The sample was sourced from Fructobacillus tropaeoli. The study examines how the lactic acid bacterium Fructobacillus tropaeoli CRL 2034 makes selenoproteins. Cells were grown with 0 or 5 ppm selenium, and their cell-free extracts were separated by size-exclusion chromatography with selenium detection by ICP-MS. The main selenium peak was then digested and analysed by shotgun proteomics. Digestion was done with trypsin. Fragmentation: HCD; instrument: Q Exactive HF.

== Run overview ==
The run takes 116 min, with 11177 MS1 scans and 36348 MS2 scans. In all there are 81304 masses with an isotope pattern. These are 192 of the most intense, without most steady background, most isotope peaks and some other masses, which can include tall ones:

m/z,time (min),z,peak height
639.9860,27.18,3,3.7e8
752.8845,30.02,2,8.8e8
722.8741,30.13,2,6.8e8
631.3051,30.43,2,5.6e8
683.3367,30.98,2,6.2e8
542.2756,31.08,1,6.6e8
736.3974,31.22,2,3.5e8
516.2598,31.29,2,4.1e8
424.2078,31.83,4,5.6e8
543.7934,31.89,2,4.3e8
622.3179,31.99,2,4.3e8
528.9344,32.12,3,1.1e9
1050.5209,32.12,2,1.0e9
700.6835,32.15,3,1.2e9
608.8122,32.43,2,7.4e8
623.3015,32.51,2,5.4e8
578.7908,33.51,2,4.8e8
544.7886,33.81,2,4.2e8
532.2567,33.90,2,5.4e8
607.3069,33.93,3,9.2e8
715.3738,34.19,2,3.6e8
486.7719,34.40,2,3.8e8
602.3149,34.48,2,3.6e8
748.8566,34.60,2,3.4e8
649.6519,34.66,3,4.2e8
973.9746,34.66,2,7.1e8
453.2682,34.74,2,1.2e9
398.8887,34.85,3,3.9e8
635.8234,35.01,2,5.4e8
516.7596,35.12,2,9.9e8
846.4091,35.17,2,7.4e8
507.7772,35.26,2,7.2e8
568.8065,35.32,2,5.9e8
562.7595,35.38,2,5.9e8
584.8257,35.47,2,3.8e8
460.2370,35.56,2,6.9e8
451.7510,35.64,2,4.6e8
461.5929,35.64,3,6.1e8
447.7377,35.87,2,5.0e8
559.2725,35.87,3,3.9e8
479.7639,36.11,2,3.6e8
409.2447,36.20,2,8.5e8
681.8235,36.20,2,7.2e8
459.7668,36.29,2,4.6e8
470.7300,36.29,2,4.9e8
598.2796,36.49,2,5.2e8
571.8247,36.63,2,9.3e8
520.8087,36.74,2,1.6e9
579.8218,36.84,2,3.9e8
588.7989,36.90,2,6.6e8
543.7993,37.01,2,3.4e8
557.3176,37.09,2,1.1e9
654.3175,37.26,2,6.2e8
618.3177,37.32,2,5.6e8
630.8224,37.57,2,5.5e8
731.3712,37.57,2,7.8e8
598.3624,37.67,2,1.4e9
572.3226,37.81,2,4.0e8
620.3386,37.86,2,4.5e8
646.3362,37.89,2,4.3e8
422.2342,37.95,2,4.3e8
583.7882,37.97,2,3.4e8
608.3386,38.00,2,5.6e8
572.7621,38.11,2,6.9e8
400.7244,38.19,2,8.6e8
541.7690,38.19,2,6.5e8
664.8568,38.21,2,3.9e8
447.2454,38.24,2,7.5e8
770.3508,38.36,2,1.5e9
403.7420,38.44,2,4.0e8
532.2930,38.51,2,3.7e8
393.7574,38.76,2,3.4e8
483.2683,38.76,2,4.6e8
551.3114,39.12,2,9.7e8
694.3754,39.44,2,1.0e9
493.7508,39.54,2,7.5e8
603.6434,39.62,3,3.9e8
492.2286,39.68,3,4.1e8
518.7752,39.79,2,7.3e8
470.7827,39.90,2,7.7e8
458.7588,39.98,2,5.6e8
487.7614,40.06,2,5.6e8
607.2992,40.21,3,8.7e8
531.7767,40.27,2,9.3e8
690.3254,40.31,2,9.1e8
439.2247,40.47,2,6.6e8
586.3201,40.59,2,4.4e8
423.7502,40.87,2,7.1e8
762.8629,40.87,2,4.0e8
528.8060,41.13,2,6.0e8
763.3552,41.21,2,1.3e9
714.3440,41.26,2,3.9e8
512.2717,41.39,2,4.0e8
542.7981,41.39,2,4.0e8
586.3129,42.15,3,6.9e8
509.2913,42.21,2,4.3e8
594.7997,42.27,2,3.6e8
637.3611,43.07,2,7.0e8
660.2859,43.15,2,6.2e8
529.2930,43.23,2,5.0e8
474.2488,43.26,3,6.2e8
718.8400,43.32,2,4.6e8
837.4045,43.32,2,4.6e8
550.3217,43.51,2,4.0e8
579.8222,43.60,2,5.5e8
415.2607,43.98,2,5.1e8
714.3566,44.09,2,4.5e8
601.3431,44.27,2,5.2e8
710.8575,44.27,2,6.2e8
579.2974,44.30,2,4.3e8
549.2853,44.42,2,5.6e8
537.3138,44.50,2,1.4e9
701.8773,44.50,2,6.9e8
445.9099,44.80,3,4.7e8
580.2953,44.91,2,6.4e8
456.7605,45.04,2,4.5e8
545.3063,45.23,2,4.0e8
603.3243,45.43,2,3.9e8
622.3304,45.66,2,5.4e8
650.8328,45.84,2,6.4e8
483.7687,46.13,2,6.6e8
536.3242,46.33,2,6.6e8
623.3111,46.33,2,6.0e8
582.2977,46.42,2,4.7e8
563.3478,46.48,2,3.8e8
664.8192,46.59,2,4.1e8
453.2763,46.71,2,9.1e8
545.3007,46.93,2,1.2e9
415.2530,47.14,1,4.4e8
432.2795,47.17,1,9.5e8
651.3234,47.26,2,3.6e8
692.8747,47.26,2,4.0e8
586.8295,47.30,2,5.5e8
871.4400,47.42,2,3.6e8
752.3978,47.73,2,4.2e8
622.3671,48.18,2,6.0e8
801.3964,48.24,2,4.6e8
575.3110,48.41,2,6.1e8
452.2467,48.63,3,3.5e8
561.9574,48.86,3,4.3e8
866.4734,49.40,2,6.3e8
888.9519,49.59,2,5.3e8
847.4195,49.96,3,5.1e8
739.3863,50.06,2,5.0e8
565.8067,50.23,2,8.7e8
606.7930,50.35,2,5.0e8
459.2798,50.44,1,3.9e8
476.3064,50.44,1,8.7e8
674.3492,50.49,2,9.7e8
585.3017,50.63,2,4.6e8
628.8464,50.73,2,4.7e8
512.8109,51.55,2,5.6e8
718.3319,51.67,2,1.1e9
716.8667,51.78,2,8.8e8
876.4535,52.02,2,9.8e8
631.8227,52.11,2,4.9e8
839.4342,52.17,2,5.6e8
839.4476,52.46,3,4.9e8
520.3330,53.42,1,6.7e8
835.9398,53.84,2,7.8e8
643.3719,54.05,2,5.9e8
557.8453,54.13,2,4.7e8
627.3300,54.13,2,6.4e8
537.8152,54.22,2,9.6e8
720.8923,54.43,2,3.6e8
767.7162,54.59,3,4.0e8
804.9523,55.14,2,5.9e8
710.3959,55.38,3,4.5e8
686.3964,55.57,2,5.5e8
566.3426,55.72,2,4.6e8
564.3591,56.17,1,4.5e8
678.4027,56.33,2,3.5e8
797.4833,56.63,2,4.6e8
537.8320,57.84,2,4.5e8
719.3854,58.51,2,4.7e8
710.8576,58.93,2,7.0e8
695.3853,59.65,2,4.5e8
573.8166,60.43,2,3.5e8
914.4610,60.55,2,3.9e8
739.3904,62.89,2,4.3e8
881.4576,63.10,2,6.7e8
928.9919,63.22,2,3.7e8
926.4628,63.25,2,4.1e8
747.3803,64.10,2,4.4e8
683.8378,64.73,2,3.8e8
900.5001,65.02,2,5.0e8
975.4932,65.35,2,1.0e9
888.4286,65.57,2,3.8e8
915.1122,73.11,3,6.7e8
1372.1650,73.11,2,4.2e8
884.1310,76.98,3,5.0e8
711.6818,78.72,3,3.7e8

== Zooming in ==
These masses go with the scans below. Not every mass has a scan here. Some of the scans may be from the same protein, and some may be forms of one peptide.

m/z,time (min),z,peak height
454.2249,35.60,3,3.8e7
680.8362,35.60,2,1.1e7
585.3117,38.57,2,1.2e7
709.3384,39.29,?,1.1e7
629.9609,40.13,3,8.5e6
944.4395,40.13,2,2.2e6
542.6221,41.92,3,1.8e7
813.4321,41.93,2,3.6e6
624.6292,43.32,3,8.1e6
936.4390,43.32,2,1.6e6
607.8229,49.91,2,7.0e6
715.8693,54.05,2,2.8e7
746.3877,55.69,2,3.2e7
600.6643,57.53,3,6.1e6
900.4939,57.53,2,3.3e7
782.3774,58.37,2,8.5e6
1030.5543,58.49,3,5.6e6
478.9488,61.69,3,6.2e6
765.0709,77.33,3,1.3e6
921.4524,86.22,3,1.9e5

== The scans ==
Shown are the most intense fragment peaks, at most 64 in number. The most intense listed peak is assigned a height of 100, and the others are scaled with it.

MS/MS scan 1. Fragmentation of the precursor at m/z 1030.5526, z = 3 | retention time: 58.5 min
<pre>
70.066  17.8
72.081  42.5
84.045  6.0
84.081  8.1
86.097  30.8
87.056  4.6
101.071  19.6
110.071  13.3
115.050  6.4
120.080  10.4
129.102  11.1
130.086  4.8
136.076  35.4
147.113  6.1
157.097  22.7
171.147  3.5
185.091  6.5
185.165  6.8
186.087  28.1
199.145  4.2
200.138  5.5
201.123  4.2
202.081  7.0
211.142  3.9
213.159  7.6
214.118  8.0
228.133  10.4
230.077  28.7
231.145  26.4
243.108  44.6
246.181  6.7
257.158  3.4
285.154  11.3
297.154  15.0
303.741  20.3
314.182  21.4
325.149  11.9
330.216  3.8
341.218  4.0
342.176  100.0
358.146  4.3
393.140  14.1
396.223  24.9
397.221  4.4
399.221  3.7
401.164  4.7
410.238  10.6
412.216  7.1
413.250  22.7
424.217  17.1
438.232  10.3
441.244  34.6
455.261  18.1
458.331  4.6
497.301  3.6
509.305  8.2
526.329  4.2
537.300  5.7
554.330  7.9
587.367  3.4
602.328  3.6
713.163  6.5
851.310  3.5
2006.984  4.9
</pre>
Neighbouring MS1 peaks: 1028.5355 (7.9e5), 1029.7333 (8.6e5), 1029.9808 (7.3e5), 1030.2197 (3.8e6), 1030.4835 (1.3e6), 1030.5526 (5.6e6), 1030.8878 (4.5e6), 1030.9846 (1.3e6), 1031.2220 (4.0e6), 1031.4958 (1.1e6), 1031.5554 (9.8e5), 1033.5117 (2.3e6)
Explained peaks: y1 +K = 147.113; y2 +V = 246.181; y4 +LV = 458.331; y5 +E = 587.367; b2 +VG = 157.097; b3 +G = 214.118; b4 +Q = 342.176; b5 +V = 441.244; b6 +L = 554.330; y1-NH3 = 130.086; b4-NH3 = 325.149; b5-NH3 = 424.217; b6-NH3 = 537.300; a2 = 129.102; a4 = 314.182; a5 = 413.250; internal GGQ = 243.108; internal GQV = 285.154; internal QVL = 341.218; internal DGLL = 399.221; internal DDGL = 401.164; imm(V) = 72.081; imm(E-H2O) = 84.045; imm(K-NH3) = 84.081; imm(L/I) = 86.097; imm(N) = 87.056; imm(Q) = 101.071; imm(F) = 120.080
Top hit: VGGQVLFDDGLLATTVTEKDEANKELVVK isolated at M+1 (confidence 90%)

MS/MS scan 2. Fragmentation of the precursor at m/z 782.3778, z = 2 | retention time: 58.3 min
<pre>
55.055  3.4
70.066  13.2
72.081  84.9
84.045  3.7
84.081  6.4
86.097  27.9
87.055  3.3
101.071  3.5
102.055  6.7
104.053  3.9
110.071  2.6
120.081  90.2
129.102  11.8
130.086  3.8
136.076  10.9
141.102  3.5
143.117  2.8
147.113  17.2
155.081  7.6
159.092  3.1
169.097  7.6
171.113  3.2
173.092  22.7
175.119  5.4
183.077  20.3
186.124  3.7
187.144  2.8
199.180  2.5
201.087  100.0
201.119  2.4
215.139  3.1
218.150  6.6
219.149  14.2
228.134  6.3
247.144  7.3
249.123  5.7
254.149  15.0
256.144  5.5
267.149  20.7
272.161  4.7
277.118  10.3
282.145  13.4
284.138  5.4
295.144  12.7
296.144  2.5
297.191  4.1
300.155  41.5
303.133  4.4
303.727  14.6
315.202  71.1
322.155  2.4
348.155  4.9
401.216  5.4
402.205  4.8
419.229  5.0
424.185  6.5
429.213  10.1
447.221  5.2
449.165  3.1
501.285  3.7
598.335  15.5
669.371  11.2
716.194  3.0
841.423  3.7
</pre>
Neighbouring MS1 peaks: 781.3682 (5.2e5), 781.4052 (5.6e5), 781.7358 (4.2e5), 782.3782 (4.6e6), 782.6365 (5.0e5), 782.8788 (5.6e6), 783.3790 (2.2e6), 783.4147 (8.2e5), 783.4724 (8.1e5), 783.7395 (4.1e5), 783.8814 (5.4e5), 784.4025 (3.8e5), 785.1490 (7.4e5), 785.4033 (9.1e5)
Explained peaks: y1 +K = 147.113; y2 +A = 218.150; y3 +P = 315.202; y4 +W = 501.285; y5 +P = 598.335; y6 +A = 669.371; y8 +GD = 841.423; b2 +EA = 201.087; b3 +V = 300.155; b4 +F = 447.221; y1-H2O = 129.102; y1-NH3 = 130.086; y3-H2O = 297.191; b2-H2O = 183.077; b3-H2O = 282.145; b4-H2O = 429.213; a1 = 102.055; a2 = 173.092; a3 = 272.161; a4 = 419.229; internal AP-CO = 141.102; internal AV-CO = 143.117; internal AP = 169.097; internal AV = 171.113; internal VF-CO = 219.149; internal VF = 247.144; internal FE-CO = 249.123; internal PW-CO = 256.144; internal FF-CO = 267.149; internal FE = 277.118; internal PW = 284.138; internal FF = 295.144; internal FFE = 424.185; internal FEGD = 449.165; imm(P) = 70.066; imm(V) = 72.081; imm(E-H2O) = 84.045; imm(K-NH3) = 84.081; imm(F) = 120.081; imm(W) = 159.092
Top hit: EAVFFEGDAPWPAK (confidence 99%)

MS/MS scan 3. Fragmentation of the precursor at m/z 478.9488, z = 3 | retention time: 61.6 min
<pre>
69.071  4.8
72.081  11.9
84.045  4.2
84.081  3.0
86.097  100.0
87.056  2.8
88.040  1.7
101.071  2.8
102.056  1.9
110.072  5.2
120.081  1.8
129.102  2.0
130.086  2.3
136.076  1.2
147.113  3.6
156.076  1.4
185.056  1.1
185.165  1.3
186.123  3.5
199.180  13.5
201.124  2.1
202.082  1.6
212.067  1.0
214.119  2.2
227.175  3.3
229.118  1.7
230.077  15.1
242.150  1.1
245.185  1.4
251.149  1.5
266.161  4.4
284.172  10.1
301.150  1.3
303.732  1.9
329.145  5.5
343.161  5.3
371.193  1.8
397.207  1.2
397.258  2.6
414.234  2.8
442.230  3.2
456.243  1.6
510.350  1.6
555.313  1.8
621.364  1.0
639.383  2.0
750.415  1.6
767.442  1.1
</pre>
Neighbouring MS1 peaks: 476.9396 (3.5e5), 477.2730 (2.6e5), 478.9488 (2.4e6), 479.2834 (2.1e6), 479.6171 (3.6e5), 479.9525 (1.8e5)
Explained peaks: y1 +K = 147.113; y2 +H = 284.172; y3 +I = 397.258; y5 +EL = 639.383; y6 +Q = 767.442; b2 +IL = 227.175; b4 +DN = 456.243; b5 +V = 555.313; y1-H2O = 129.102; y1-NH3 = 130.086; y2-H2O = 266.161; y6-NH3 = 750.415; a2 = 199.180; internal NV-CO = 186.123; internal LD-CO = 201.124; internal DN-CO = 202.082; internal NV = 214.119; internal LD = 229.118; internal DN = 230.077; internal LQ = 242.150; internal IH = 251.149; internal DNV = 329.145; internal LDN = 343.161; internal LQE = 371.193; internal LDNV = 442.230; imm(V) = 72.081; imm(E-H2O) = 84.045; imm(K-NH3) = 84.081; imm(L/I) = 86.097; imm(N) = 87.056; imm(D) = 88.040; imm(Q) = 101.071; imm(E) = 102.056; imm(H) = 110.072
Top hit: ILDNVLQELIHK (confidence 99%)

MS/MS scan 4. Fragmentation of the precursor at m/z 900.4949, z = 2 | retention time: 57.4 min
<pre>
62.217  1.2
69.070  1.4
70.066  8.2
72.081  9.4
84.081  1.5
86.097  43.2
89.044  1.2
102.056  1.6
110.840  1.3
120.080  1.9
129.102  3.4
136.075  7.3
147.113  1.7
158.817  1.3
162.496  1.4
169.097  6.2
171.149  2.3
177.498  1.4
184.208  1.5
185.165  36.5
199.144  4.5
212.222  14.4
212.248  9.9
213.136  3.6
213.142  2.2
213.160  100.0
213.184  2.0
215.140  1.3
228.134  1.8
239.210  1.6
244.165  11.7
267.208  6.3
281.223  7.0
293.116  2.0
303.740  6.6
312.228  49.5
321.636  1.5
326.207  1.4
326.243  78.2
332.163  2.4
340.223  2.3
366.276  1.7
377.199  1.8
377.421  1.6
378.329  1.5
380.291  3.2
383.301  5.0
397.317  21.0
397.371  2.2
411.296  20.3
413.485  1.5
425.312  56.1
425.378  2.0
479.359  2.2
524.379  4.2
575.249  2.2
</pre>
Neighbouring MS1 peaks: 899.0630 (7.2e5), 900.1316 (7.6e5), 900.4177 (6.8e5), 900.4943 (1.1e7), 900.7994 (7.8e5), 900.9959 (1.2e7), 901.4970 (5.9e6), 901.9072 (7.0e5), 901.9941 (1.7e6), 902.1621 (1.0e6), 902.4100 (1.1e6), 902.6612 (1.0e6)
Explained peaks: y1 +K = 147.113; y2 +P = 244.165; b2 +LV = 213.160; b3 +I = 326.243; b4 +V = 425.312; b5 +V = 524.379; y1-H2O = 129.102; y3-NH3 = 340.223; a2 = 185.165; a4 = 397.317; internal PA = 169.097; internal VV-CO = 171.149; internal VV = 199.144; internal VIV = 312.228; internal PAY = 332.163; internal VIVV = 411.296; internal PAYNE = 575.249; imm(P) = 70.066; imm(V) = 72.081; imm(K-NH3) = 84.081; imm(L/I) = 86.097; imm(E) = 102.056; imm(Y) = 136.075
Top hit: LVIVVPAYNEEESLPK (confidence 90%)

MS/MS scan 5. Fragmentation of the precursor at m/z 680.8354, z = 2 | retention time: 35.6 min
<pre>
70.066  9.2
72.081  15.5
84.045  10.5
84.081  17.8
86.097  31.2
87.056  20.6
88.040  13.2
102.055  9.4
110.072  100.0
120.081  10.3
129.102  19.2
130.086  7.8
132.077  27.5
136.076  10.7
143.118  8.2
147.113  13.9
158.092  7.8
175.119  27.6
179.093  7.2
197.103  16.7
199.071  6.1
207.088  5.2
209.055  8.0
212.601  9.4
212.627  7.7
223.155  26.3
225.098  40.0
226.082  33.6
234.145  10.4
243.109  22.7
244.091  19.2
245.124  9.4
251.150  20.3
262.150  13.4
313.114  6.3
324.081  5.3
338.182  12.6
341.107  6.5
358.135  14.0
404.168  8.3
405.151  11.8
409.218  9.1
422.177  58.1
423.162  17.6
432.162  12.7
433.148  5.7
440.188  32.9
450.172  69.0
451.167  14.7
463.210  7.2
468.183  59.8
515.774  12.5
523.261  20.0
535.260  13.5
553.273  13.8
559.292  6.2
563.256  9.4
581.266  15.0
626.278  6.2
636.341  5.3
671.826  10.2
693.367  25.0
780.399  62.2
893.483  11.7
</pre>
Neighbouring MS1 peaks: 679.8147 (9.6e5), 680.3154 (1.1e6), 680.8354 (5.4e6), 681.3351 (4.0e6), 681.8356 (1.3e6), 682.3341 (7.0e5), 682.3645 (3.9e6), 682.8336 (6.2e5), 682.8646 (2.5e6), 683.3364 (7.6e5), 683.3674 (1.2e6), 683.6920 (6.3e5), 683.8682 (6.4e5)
Explained peaks: y1 +R = 175.119; y2 +S = 262.150; y3 +F = 409.218; y4 +N = 523.261; y5 +I = 636.341; y6 +G = 693.367; y7 +S = 780.399; y8 +I = 893.483; y9++ +H = 515.774; y10++ +S = 559.292; b2 +EN = 244.091; b4 +SH = 468.183; b5 +I = 581.266; y1-NH3 = 158.092; y2-NH3 = 245.124; y6-H2O++ = 338.182; b2-H2O = 226.082; b3-H2O = 313.114; b4-H2O = 450.172; b5-H2O = 563.256; a1 = 102.055; a4 = 440.188; a5 = 553.273; prec-H2O++ = 671.826; internal SH-CO = 197.103; internal SH-H2O = 207.088; internal HI-CO = 223.155; internal SH = 225.098; internal HI = 251.150; imm(E-H2O) = 84.045; imm(L/I) = 86.097; imm(N) = 87.056; imm(H) = 110.072; imm(F) = 120.081
Top hit: ENSHISGINFSR (confidence 99%)

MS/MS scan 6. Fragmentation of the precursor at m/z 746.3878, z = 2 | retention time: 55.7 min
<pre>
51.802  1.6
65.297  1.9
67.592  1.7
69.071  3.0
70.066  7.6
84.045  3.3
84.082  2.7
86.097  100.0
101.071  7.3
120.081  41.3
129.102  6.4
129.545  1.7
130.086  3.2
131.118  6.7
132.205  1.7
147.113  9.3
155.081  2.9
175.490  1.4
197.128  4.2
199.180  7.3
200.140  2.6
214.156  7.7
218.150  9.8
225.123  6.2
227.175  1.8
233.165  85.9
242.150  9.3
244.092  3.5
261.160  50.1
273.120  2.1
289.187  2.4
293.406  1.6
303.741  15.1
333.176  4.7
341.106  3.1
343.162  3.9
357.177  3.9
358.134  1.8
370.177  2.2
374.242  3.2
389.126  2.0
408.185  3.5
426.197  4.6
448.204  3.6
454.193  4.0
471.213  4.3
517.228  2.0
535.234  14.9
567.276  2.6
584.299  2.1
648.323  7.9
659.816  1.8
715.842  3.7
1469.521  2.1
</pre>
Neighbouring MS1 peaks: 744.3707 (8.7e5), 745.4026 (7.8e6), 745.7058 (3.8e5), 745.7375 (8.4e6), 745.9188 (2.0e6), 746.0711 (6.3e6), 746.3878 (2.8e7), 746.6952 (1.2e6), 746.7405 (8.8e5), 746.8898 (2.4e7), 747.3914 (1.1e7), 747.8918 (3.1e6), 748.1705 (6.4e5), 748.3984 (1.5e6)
Explained peaks: y1 +K = 147.113; y2 +A = 218.150; y3 +D = 333.176; y4 +D = 448.204; y5 +S = 535.234; y6 +L = 648.323; b2 +FI = 261.160; b3 +I = 374.242; y1-H2O = 129.102; y1-NH3 = 130.086; y2-H2O = 200.140; y5-H2O = 517.228; a2 = 233.165; internal II-CO = 199.180; internal IQ-CO = 214.156; internal II = 227.175; internal IQ = 242.150; internal QD = 244.092; internal DNL = 343.162; internal IQD = 357.177; internal QDN = 358.134; imm(Q-NH3) = 84.045; imm(K-NH3) = 84.082; imm(L/I) = 86.097; imm(Q) = 101.071; imm(F) = 120.081
Top hit: FIIQDNLLSDDAK (confidence 99%)

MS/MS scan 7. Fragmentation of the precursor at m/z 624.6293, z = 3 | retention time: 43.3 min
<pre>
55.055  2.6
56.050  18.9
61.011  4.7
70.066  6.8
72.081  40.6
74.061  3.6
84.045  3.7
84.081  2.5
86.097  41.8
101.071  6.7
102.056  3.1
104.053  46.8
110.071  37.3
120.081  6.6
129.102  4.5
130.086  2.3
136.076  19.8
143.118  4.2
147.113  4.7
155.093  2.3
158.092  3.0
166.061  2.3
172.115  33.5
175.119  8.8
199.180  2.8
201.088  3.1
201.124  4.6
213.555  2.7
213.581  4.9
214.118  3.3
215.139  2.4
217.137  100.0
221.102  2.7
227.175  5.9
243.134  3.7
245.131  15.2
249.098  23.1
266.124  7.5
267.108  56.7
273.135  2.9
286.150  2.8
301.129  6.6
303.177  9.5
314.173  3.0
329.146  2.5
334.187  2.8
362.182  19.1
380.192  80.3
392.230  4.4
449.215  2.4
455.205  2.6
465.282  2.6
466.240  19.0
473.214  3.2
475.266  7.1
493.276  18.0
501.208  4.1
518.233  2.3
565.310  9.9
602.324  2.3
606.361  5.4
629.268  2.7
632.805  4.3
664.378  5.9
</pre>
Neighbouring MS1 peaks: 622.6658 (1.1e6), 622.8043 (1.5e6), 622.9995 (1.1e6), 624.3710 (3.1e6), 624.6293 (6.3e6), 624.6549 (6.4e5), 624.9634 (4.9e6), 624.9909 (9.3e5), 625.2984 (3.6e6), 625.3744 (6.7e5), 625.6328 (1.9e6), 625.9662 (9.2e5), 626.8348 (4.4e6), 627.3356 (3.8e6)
Explained peaks: y1 +R = 175.119; y3 +GA = 303.177; y4 +Y = 466.240; y5 +V = 565.310; y6 +V = 664.378; y11++ = 632.805; b2 +MI = 245.131; y1-NH3 = 158.092; y3-NH3 = 286.150; y4-NH3 = 449.215; a2 = 217.137; internal EA = 201.088; internal IE-CO = 215.139; internal IE = 243.134; internal HQ = 266.124; internal YH-CO = 273.135; internal YH = 301.129; internal IEA = 314.173; internal EAYH = 501.208; imm(V) = 72.081; imm(E-H2O) = 84.045; imm(L/I) = 86.097; imm(Q) = 101.071; imm(E) = 102.056; imm(M) = 104.053; imm(H) = 110.071; imm(Y) = 136.076
Top hit: MIEAYHQGYDVVYGAR (confidence 90%)

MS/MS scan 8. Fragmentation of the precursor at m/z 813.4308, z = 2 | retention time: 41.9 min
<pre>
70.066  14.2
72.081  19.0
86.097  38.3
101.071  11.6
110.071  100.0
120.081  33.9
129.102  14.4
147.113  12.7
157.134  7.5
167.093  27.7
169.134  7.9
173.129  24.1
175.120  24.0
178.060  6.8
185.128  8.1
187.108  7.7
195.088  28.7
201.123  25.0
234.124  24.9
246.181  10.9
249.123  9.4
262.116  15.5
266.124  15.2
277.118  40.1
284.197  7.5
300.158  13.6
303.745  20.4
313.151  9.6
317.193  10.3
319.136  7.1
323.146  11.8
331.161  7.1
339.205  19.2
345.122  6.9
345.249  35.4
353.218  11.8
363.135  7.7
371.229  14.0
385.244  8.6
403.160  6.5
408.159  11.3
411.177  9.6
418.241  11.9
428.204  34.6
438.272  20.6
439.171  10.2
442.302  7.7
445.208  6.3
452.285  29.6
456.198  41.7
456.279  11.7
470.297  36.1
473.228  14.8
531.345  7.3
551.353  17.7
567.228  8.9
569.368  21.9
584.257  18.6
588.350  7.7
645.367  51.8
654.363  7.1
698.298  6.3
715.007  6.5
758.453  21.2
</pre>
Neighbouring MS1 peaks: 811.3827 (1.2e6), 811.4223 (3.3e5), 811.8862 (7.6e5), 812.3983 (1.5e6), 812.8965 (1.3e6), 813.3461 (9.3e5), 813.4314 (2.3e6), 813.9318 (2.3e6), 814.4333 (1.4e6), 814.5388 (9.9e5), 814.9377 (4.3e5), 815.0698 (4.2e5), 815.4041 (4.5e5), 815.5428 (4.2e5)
Explained peaks: y1 +R = 175.120; y3 +AA = 317.193; y4 +T = 418.241; y6 +GL = 588.350; y7 +G = 645.367; y8 +I = 758.453; y13++ = 654.363; b2 +NF = 262.116; b3 +G = 319.136; b4 +H = 456.198; b5 +Q = 584.257; b6 +N = 698.298; b4-NH3 = 439.171; b5-NH3 = 567.228; a2 = 234.124; a4 = 428.204; internal AVI = 284.197; internal GHQ = 323.146; imm(V) = 72.081; imm(L/I) = 86.097; imm(Q) = 101.071; imm(H) = 110.071; imm(F) = 120.081
Top hit: NFGHQNAVIGGLTAAR (confidence 99%)

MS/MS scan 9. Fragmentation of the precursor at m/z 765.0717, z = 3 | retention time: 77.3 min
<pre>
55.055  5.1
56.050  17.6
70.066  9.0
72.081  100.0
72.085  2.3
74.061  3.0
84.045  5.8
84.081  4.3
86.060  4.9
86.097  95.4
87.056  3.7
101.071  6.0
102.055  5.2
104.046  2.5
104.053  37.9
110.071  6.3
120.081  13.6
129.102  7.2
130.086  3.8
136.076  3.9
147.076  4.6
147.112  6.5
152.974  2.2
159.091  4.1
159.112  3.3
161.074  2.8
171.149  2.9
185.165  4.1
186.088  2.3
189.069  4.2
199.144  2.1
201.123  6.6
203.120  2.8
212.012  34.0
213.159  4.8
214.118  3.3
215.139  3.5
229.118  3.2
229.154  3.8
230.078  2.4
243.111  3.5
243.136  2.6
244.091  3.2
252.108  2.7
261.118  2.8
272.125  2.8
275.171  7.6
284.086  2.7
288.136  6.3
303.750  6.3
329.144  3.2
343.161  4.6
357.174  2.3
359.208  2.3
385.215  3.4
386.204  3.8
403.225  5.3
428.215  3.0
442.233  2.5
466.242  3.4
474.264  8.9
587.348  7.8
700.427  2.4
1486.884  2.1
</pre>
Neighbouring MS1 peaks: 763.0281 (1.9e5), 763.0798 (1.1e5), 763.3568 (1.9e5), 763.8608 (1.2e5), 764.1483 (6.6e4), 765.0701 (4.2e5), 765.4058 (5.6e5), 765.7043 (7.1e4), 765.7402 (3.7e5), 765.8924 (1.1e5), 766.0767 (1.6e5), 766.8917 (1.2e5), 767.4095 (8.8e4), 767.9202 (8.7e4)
Explained peaks: y1 +K = 147.112; y1++ = 74.061; y3 +GA = 275.171; y4 +Q = 403.225; y5 +A = 474.264; y6 +L = 587.348; y7 +I = 700.427; b2 +HN = 252.108; b4 +TI = 466.242; y1-H2O = 129.102; y1-NH3 = 130.086; y2-NH3 = 201.123; y4-H2O = 385.215; y4-NH3 = 386.204; internal GM-CO = 161.074; internal VV-CO = 171.149; internal LV-CO = 185.165; internal GQ = 186.088; internal GM = 189.069; internal VV = 199.144; internal LV = 213.159; internal VN = 214.118; internal TI = 215.139; internal DL = 229.118; internal ND = 230.078; internal QD = 244.091; internal VGM = 288.136; internal VND = 329.144; internal NDI = 343.161; internal QDL = 357.174; internal VVND = 428.215; imm(V) = 72.081; imm(Q-NH3) = 84.045; imm(K-NH3) = 84.081; imm(L/I) = 86.097; imm(N) = 87.056; imm(Q) = 101.071; imm(M) = 104.053; imm(H) = 110.071
Top hit: HNTIGQDLVGMVVNDILAQGAK (confidence 80%)

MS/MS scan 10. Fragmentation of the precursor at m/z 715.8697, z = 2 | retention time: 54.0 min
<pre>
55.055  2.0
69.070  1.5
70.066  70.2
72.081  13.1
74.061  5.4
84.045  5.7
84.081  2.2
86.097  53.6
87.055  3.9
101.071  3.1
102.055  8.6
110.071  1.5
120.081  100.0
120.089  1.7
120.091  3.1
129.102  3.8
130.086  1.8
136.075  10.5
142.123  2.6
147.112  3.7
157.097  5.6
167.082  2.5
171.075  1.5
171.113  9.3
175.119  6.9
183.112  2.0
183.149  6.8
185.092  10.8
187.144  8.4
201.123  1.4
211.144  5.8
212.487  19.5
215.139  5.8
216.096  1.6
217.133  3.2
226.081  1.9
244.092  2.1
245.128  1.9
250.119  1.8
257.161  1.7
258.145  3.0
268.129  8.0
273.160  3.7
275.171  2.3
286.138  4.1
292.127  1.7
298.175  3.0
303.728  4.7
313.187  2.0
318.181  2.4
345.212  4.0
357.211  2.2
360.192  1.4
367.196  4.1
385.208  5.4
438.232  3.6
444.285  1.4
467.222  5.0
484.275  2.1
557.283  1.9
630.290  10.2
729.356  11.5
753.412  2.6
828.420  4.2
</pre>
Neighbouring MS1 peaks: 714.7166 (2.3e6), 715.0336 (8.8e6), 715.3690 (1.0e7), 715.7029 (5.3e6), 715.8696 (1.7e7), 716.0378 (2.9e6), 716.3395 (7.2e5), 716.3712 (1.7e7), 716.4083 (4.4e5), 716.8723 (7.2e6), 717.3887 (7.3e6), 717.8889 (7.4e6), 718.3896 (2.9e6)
Explained peaks: y1 +R = 175.119; y3 +YE = 467.222; y4 +Y = 630.290; y5 +V = 729.356; y6 +V = 828.420; y9++ +PST = 557.283; b2 +IG = 171.113; b3 +F = 318.181; internal PS-CO = 157.097; internal PS-H2O = 167.082; internal TV-H2O = 183.112; internal PS = 185.092; internal TV = 201.123; internal FP-CO = 217.133; internal FP = 245.128; internal PST-H2O = 268.129; internal PST = 286.138; internal PSTV = 385.208; internal PSTVV = 484.275; imm(P) = 70.066; imm(V) = 72.081; imm(T) = 74.061; imm(E-H2O) = 84.045; imm(L/I) = 86.097; imm(E) = 102.055; imm(F) = 120.081; imm(Y) = 136.075
Top hit: IGFPSTVVYYER (confidence 99%)

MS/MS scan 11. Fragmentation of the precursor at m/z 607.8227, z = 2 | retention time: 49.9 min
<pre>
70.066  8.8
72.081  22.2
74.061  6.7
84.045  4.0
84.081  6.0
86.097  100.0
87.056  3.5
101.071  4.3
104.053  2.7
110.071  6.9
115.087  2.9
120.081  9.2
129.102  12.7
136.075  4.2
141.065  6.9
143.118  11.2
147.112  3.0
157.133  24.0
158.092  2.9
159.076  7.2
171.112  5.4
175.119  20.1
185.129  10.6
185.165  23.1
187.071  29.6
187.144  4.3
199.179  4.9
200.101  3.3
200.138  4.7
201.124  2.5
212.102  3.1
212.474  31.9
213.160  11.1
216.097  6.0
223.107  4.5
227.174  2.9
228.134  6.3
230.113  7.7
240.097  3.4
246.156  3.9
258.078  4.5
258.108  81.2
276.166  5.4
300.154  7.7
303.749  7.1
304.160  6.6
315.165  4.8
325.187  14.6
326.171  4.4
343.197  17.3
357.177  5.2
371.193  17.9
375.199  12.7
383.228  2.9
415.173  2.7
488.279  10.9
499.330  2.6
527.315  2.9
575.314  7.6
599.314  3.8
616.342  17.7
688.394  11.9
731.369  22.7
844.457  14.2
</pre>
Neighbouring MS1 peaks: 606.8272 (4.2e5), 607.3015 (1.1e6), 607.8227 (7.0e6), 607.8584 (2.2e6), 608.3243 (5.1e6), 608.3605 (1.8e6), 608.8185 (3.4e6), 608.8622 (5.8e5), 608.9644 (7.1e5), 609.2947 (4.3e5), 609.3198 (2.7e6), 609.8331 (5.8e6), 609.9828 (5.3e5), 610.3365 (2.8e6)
Explained peaks: y1 +R = 175.119; y2 +E = 304.160; y3 +A = 375.199; y4 +L = 488.279; y5 +Q = 616.342; y6 +D = 731.369; y7 +L = 844.457; b2 +AD = 187.071; b3 +A = 258.108; b4 +I = 371.193; y1-NH3 = 158.092; b3-H2O = 240.097; a2 = 159.076; a3 = 230.113; a4 = 343.197; internal AI-CO = 157.133; internal AI = 185.129; internal IL-CO = 199.179; internal IL = 227.174; internal DAI = 300.154; internal LDQ = 357.177; imm(E-H2O) = 84.045; imm(L/I) = 86.097; imm(Q) = 101.071
Top hit: ADAILDQLAER (confidence 99%)

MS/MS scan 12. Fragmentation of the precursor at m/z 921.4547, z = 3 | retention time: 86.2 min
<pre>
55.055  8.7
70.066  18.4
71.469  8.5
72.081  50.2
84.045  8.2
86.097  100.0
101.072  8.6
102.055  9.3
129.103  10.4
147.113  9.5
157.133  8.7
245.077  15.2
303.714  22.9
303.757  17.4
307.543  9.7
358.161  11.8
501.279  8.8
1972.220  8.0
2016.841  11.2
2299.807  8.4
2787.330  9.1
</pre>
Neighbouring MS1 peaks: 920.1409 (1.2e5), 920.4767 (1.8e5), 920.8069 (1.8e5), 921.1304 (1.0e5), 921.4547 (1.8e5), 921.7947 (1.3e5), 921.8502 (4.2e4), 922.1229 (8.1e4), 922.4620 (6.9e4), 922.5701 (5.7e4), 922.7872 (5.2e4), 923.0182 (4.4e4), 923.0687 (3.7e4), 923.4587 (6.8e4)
Explained peaks: nothing assigned
Top hit: none found

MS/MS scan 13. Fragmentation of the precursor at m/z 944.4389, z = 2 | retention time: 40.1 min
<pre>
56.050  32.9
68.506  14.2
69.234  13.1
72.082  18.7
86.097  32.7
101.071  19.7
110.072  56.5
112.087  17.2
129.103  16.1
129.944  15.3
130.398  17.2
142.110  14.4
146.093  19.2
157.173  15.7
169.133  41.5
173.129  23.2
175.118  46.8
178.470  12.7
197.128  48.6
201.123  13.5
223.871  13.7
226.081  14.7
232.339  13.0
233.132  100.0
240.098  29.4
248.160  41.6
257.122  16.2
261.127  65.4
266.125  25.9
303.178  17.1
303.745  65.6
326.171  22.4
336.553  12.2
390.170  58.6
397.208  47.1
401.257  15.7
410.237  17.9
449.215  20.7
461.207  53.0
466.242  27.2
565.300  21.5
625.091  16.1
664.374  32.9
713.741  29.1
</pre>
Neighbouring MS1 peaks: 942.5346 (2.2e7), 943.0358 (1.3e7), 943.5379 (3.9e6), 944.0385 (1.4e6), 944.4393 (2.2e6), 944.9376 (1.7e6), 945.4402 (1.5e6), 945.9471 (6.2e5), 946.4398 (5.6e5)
Compared with scan 7, the neutral mass is about 16.00 Da heavier. Shared peaks include that scan's y1, y3, y4 and y6. Moved by the same mass: scan 7's b2 to 261.127.
Explained peaks: y1 +R = 175.118; y3 +GA = 303.178; y4 +Y = 466.242; y6 +VV = 664.374; b2 +M[Oxidation]I = 261.127; b3 +E = 390.170; b4 +A = 461.207; y4-NH3 = 449.215; b2-CH4SO = 197.128; b3-CH4SO = 326.171; b4-CH4SO = 397.208; a2 = 233.132; internal HQ = 266.125; imm(V) = 72.082; imm(L/I) = 86.097; imm(Q) = 101.071; imm(H) = 110.072; imm(R-NH3) = 112.087
Top hit: M[Oxidation]IEAYHQGYDVVYGAR (confidence 99%)

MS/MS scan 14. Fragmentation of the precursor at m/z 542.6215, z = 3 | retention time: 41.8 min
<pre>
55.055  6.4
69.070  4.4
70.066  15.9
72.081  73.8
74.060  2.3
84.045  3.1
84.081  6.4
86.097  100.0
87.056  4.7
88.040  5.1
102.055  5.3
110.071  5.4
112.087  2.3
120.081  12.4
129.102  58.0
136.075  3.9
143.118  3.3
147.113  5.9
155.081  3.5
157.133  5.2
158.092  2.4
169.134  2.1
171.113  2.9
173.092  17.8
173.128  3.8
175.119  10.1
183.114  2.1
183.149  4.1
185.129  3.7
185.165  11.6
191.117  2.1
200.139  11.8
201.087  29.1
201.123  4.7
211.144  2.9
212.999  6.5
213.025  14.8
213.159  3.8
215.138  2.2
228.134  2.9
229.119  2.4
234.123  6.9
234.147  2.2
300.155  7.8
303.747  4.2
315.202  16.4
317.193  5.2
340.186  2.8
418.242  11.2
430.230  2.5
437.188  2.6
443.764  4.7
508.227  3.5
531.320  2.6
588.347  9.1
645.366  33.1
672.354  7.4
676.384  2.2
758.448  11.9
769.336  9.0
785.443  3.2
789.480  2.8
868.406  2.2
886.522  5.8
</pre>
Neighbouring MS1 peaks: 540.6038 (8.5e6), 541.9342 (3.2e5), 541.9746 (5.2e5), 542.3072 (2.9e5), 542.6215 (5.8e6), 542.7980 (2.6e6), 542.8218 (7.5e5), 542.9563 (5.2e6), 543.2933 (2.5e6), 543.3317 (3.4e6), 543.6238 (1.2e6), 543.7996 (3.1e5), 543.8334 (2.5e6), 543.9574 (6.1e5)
Same neutral mass as scan 8, at another charge and at about the same time. The peaks in common include scan 8's y1, y3, y4, y6, y7 and y8.
Explained peaks: y1 +R = 175.119; y3 +AA = 317.193; y4 +T = 418.242; y5 +L = 531.320; y6 +G = 588.347; y7 +G = 645.366; y8 +I = 758.448; b7 = 769.336; b8 +V = 868.406; y1-NH3 = 158.092; a1 = 87.056; a2 = 234.123; internal AV-CO = 143.118; internal TA-H2O = 155.081; internal AV = 171.113; internal TA = 173.092; internal VI-CO = 185.165; internal VI = 213.159; internal LT = 215.138; internal IGG = 228.134; internal GHQN = 437.188; imm(V) = 72.081; imm(T) = 74.060; imm(Q-NH3) = 84.045; imm(L/I) = 86.097; imm(H) = 110.071; imm(R-NH3) = 112.087; imm(F) = 120.081
Top hit: NFGHQNAVIGGLTAAR (confidence 99%)
Likely interfering peptide: AEVIEIDPAK (2+, m/z 542.80): y1 = 147.113; b2 = 201.087; b3 = 300.155; y3 = 315.202; y4 = 430.230; y6 = 672.354; y7 = 785.443

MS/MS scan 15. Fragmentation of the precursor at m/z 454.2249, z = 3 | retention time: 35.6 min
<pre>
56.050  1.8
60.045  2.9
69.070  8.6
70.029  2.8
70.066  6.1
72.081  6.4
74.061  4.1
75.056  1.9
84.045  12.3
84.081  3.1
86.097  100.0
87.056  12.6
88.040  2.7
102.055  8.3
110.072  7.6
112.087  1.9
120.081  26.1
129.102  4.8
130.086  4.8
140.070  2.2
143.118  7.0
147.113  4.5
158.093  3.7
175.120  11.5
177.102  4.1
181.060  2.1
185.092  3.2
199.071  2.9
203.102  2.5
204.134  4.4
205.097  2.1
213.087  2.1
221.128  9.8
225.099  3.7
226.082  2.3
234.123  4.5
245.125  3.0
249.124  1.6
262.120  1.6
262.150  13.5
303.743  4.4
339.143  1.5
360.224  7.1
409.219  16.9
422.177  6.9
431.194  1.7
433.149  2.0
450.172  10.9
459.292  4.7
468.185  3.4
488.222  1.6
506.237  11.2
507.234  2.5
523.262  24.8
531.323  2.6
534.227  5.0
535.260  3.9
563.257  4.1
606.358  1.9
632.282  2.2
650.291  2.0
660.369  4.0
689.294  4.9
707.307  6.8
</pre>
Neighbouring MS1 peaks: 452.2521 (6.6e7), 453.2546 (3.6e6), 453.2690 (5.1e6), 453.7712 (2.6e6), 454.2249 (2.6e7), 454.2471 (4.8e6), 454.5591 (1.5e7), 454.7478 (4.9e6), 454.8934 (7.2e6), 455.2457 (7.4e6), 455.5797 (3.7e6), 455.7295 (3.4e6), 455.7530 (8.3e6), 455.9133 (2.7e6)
The same neutral mass as scan 5, in a different charge state and at about the same time. Shared peaks include that scan's b4, y1, y2, y3 and y4.
Explained peaks: y1 +R = 175.120; y2 +S = 262.150; y3 +F = 409.219; y4 +N = 523.262; b4 = 468.185; y1-NH3 = 158.093; y2-NH3 = 245.125; y4-NH3 = 506.237; b2-H2O = 226.082; b4-H2O = 450.172; b5-H2O = 563.257; b6-H2O = 650.291; b7-H2O = 707.307; a1 = 102.055; internal SH = 225.099; internal NF-CO = 234.123; internal NF = 262.120; internal NSH = 339.143; imm(S) = 60.045; imm(E-H2O) = 84.045; imm(L/I) = 86.097; imm(N) = 87.056; imm(H) = 110.072; imm(R-NH3) = 112.087; imm(F) = 120.081
Top hit: ENSHISGINFSR (confidence 90%)

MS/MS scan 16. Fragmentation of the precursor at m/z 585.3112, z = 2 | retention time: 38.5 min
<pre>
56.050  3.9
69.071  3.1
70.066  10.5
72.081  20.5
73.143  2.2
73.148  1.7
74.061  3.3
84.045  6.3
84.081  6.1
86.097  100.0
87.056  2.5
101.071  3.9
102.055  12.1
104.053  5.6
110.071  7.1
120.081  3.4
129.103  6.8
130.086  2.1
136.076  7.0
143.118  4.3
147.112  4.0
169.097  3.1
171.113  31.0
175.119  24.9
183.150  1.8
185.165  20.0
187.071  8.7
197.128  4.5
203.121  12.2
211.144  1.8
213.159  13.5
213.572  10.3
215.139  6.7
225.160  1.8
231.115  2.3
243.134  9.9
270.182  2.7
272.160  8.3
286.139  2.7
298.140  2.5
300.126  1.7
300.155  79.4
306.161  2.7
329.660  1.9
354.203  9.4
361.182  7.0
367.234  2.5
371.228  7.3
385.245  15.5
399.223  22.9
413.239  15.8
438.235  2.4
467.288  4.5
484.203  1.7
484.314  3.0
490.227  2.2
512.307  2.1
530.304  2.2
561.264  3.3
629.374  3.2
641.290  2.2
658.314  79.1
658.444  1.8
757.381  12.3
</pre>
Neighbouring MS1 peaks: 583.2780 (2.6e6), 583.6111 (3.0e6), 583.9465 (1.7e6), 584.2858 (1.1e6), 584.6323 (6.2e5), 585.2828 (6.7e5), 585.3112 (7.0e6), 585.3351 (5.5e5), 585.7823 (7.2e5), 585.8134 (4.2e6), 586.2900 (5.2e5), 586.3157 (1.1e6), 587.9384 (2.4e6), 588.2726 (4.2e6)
Explained peaks: y1 +R = 175.119; y3 +AD = 361.182; y4 +E = 490.227; y5 +A = 561.264; y6 +P = 658.314; y6++ = 329.660; y7 +V = 757.381; b2 +IG = 171.113; b3 +E = 300.155; b4 +I = 413.239; b5 +V = 512.307; y6-NH3 = 641.290; a2 = 143.118; a3 = 272.160; a4 = 385.245; a5 = 484.314; internal PA = 169.097; internal IV-CO = 185.165; internal GE = 187.071; internal VP = 197.128; internal IV = 213.159; internal EI-CO = 215.139; internal EI = 243.134; internal PAE = 298.140; internal GEIV = 399.223; internal PAEAD = 484.203; imm(P) = 70.066; imm(V) = 72.081; imm(E-H2O) = 84.045; imm(L/I) = 86.097; imm(E) = 102.055
Top hit: IGEIVPAEADR (confidence 99%)

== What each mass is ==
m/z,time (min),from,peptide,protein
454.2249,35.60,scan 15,ENSHISGINFSR,Glycosyltransferase involved in cell wall bisynthesis (WcaA) (A0ABN9YRE6)
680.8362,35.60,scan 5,ENSHISGINFSR,Glycosyltransferase involved in cell wall bisynthesis (WcaA) (A0ABN9YRE6)
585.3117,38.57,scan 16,IGEIVPAEADR,purM
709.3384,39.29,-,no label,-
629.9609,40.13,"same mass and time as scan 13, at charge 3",M[Oxidation]IEAYHQGYDVVYGAR,Glycosyltransferase involved in cell wall bisynthesis (WcaA) (A0ABN9YRE6)
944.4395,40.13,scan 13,M[Oxidation]IEAYHQGYDVVYGAR,Glycosyltransferase involved in cell wall bisynthesis (WcaA) (A0ABN9YRE6)
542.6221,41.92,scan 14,NFGHQNAVIGGLTAAR,Glycosyltransferase involved in cell wall bisynthesis (WcaA) (A0ABN9YRE6)
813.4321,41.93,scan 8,NFGHQNAVIGGLTAAR,Glycosyltransferase involved in cell wall bisynthesis (WcaA) (A0ABN9YRE6)
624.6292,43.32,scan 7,MIEAYHQGYDVVYGAR,Glycosyltransferase involved in cell wall bisynthesis (WcaA) (A0ABN9YRE6)
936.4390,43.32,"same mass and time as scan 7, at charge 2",MIEAYHQGYDVVYGAR,Glycosyltransferase involved in cell wall bisynthesis (WcaA) (A0ABN9YRE6)
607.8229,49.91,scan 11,ADAILDQLAER,purM
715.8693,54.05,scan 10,IGFPSTVVYYER,Glycosyltransferase involved in cell wall bisynthesis (WcaA) (A0ABN9YRE6)
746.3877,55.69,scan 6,FIIQDNLLSDDAK,Glycosyltransferase involved in cell wall bisynthesis (WcaA) (A0ABN9YRE6)
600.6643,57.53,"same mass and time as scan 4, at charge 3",LVIVVPAYNEEESLPK,Glycosyltransferase involved in cell wall bisynthesis (WcaA) (A0ABN9YRE6)
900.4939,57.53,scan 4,LVIVVPAYNEEESLPK,Glycosyltransferase involved in cell wall bisynthesis (WcaA) (A0ABN9YRE6)
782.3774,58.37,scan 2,EAVFFEGDAPWPAK,purM
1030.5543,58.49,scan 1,VGGQVLFDDGLLATTVTEKDEANKELVVK isolated at M+1,Pyruvate kinase (A0A3F3GXP2)
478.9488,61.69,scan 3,ILDNVLQELIHK,Glycosyltransferase involved in cell wall bisynthesis (WcaA) (A0ABN9YRE6)
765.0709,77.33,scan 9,HNTIGQDLVGMVVNDILAQGAK (uncertain),"purM, if the peptide is right"
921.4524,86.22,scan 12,no label,-

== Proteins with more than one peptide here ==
- Scans 2, 11 and 16: 3 peptides of Phosphoribosylformylglycinamidine cyclo-ligase (purM, A0ABN9YYQ2). These scans cover residues 311-321 and 328-352 of its 352 residues. Scan 9 may belong here too.
- Scans 3, 4, 5, 6, 7, 8, 10, 13, 14 and 15: 7 peptides of Glycosyltransferase involved in cell wall bisynthesis (WcaA) (R53137_KAKDMLNK_00483, A0ABN9YRE6). These scans cover residues 4-19, 23-34, 64-91, 114-129, 192-203 and 306-318 of its 318 residues.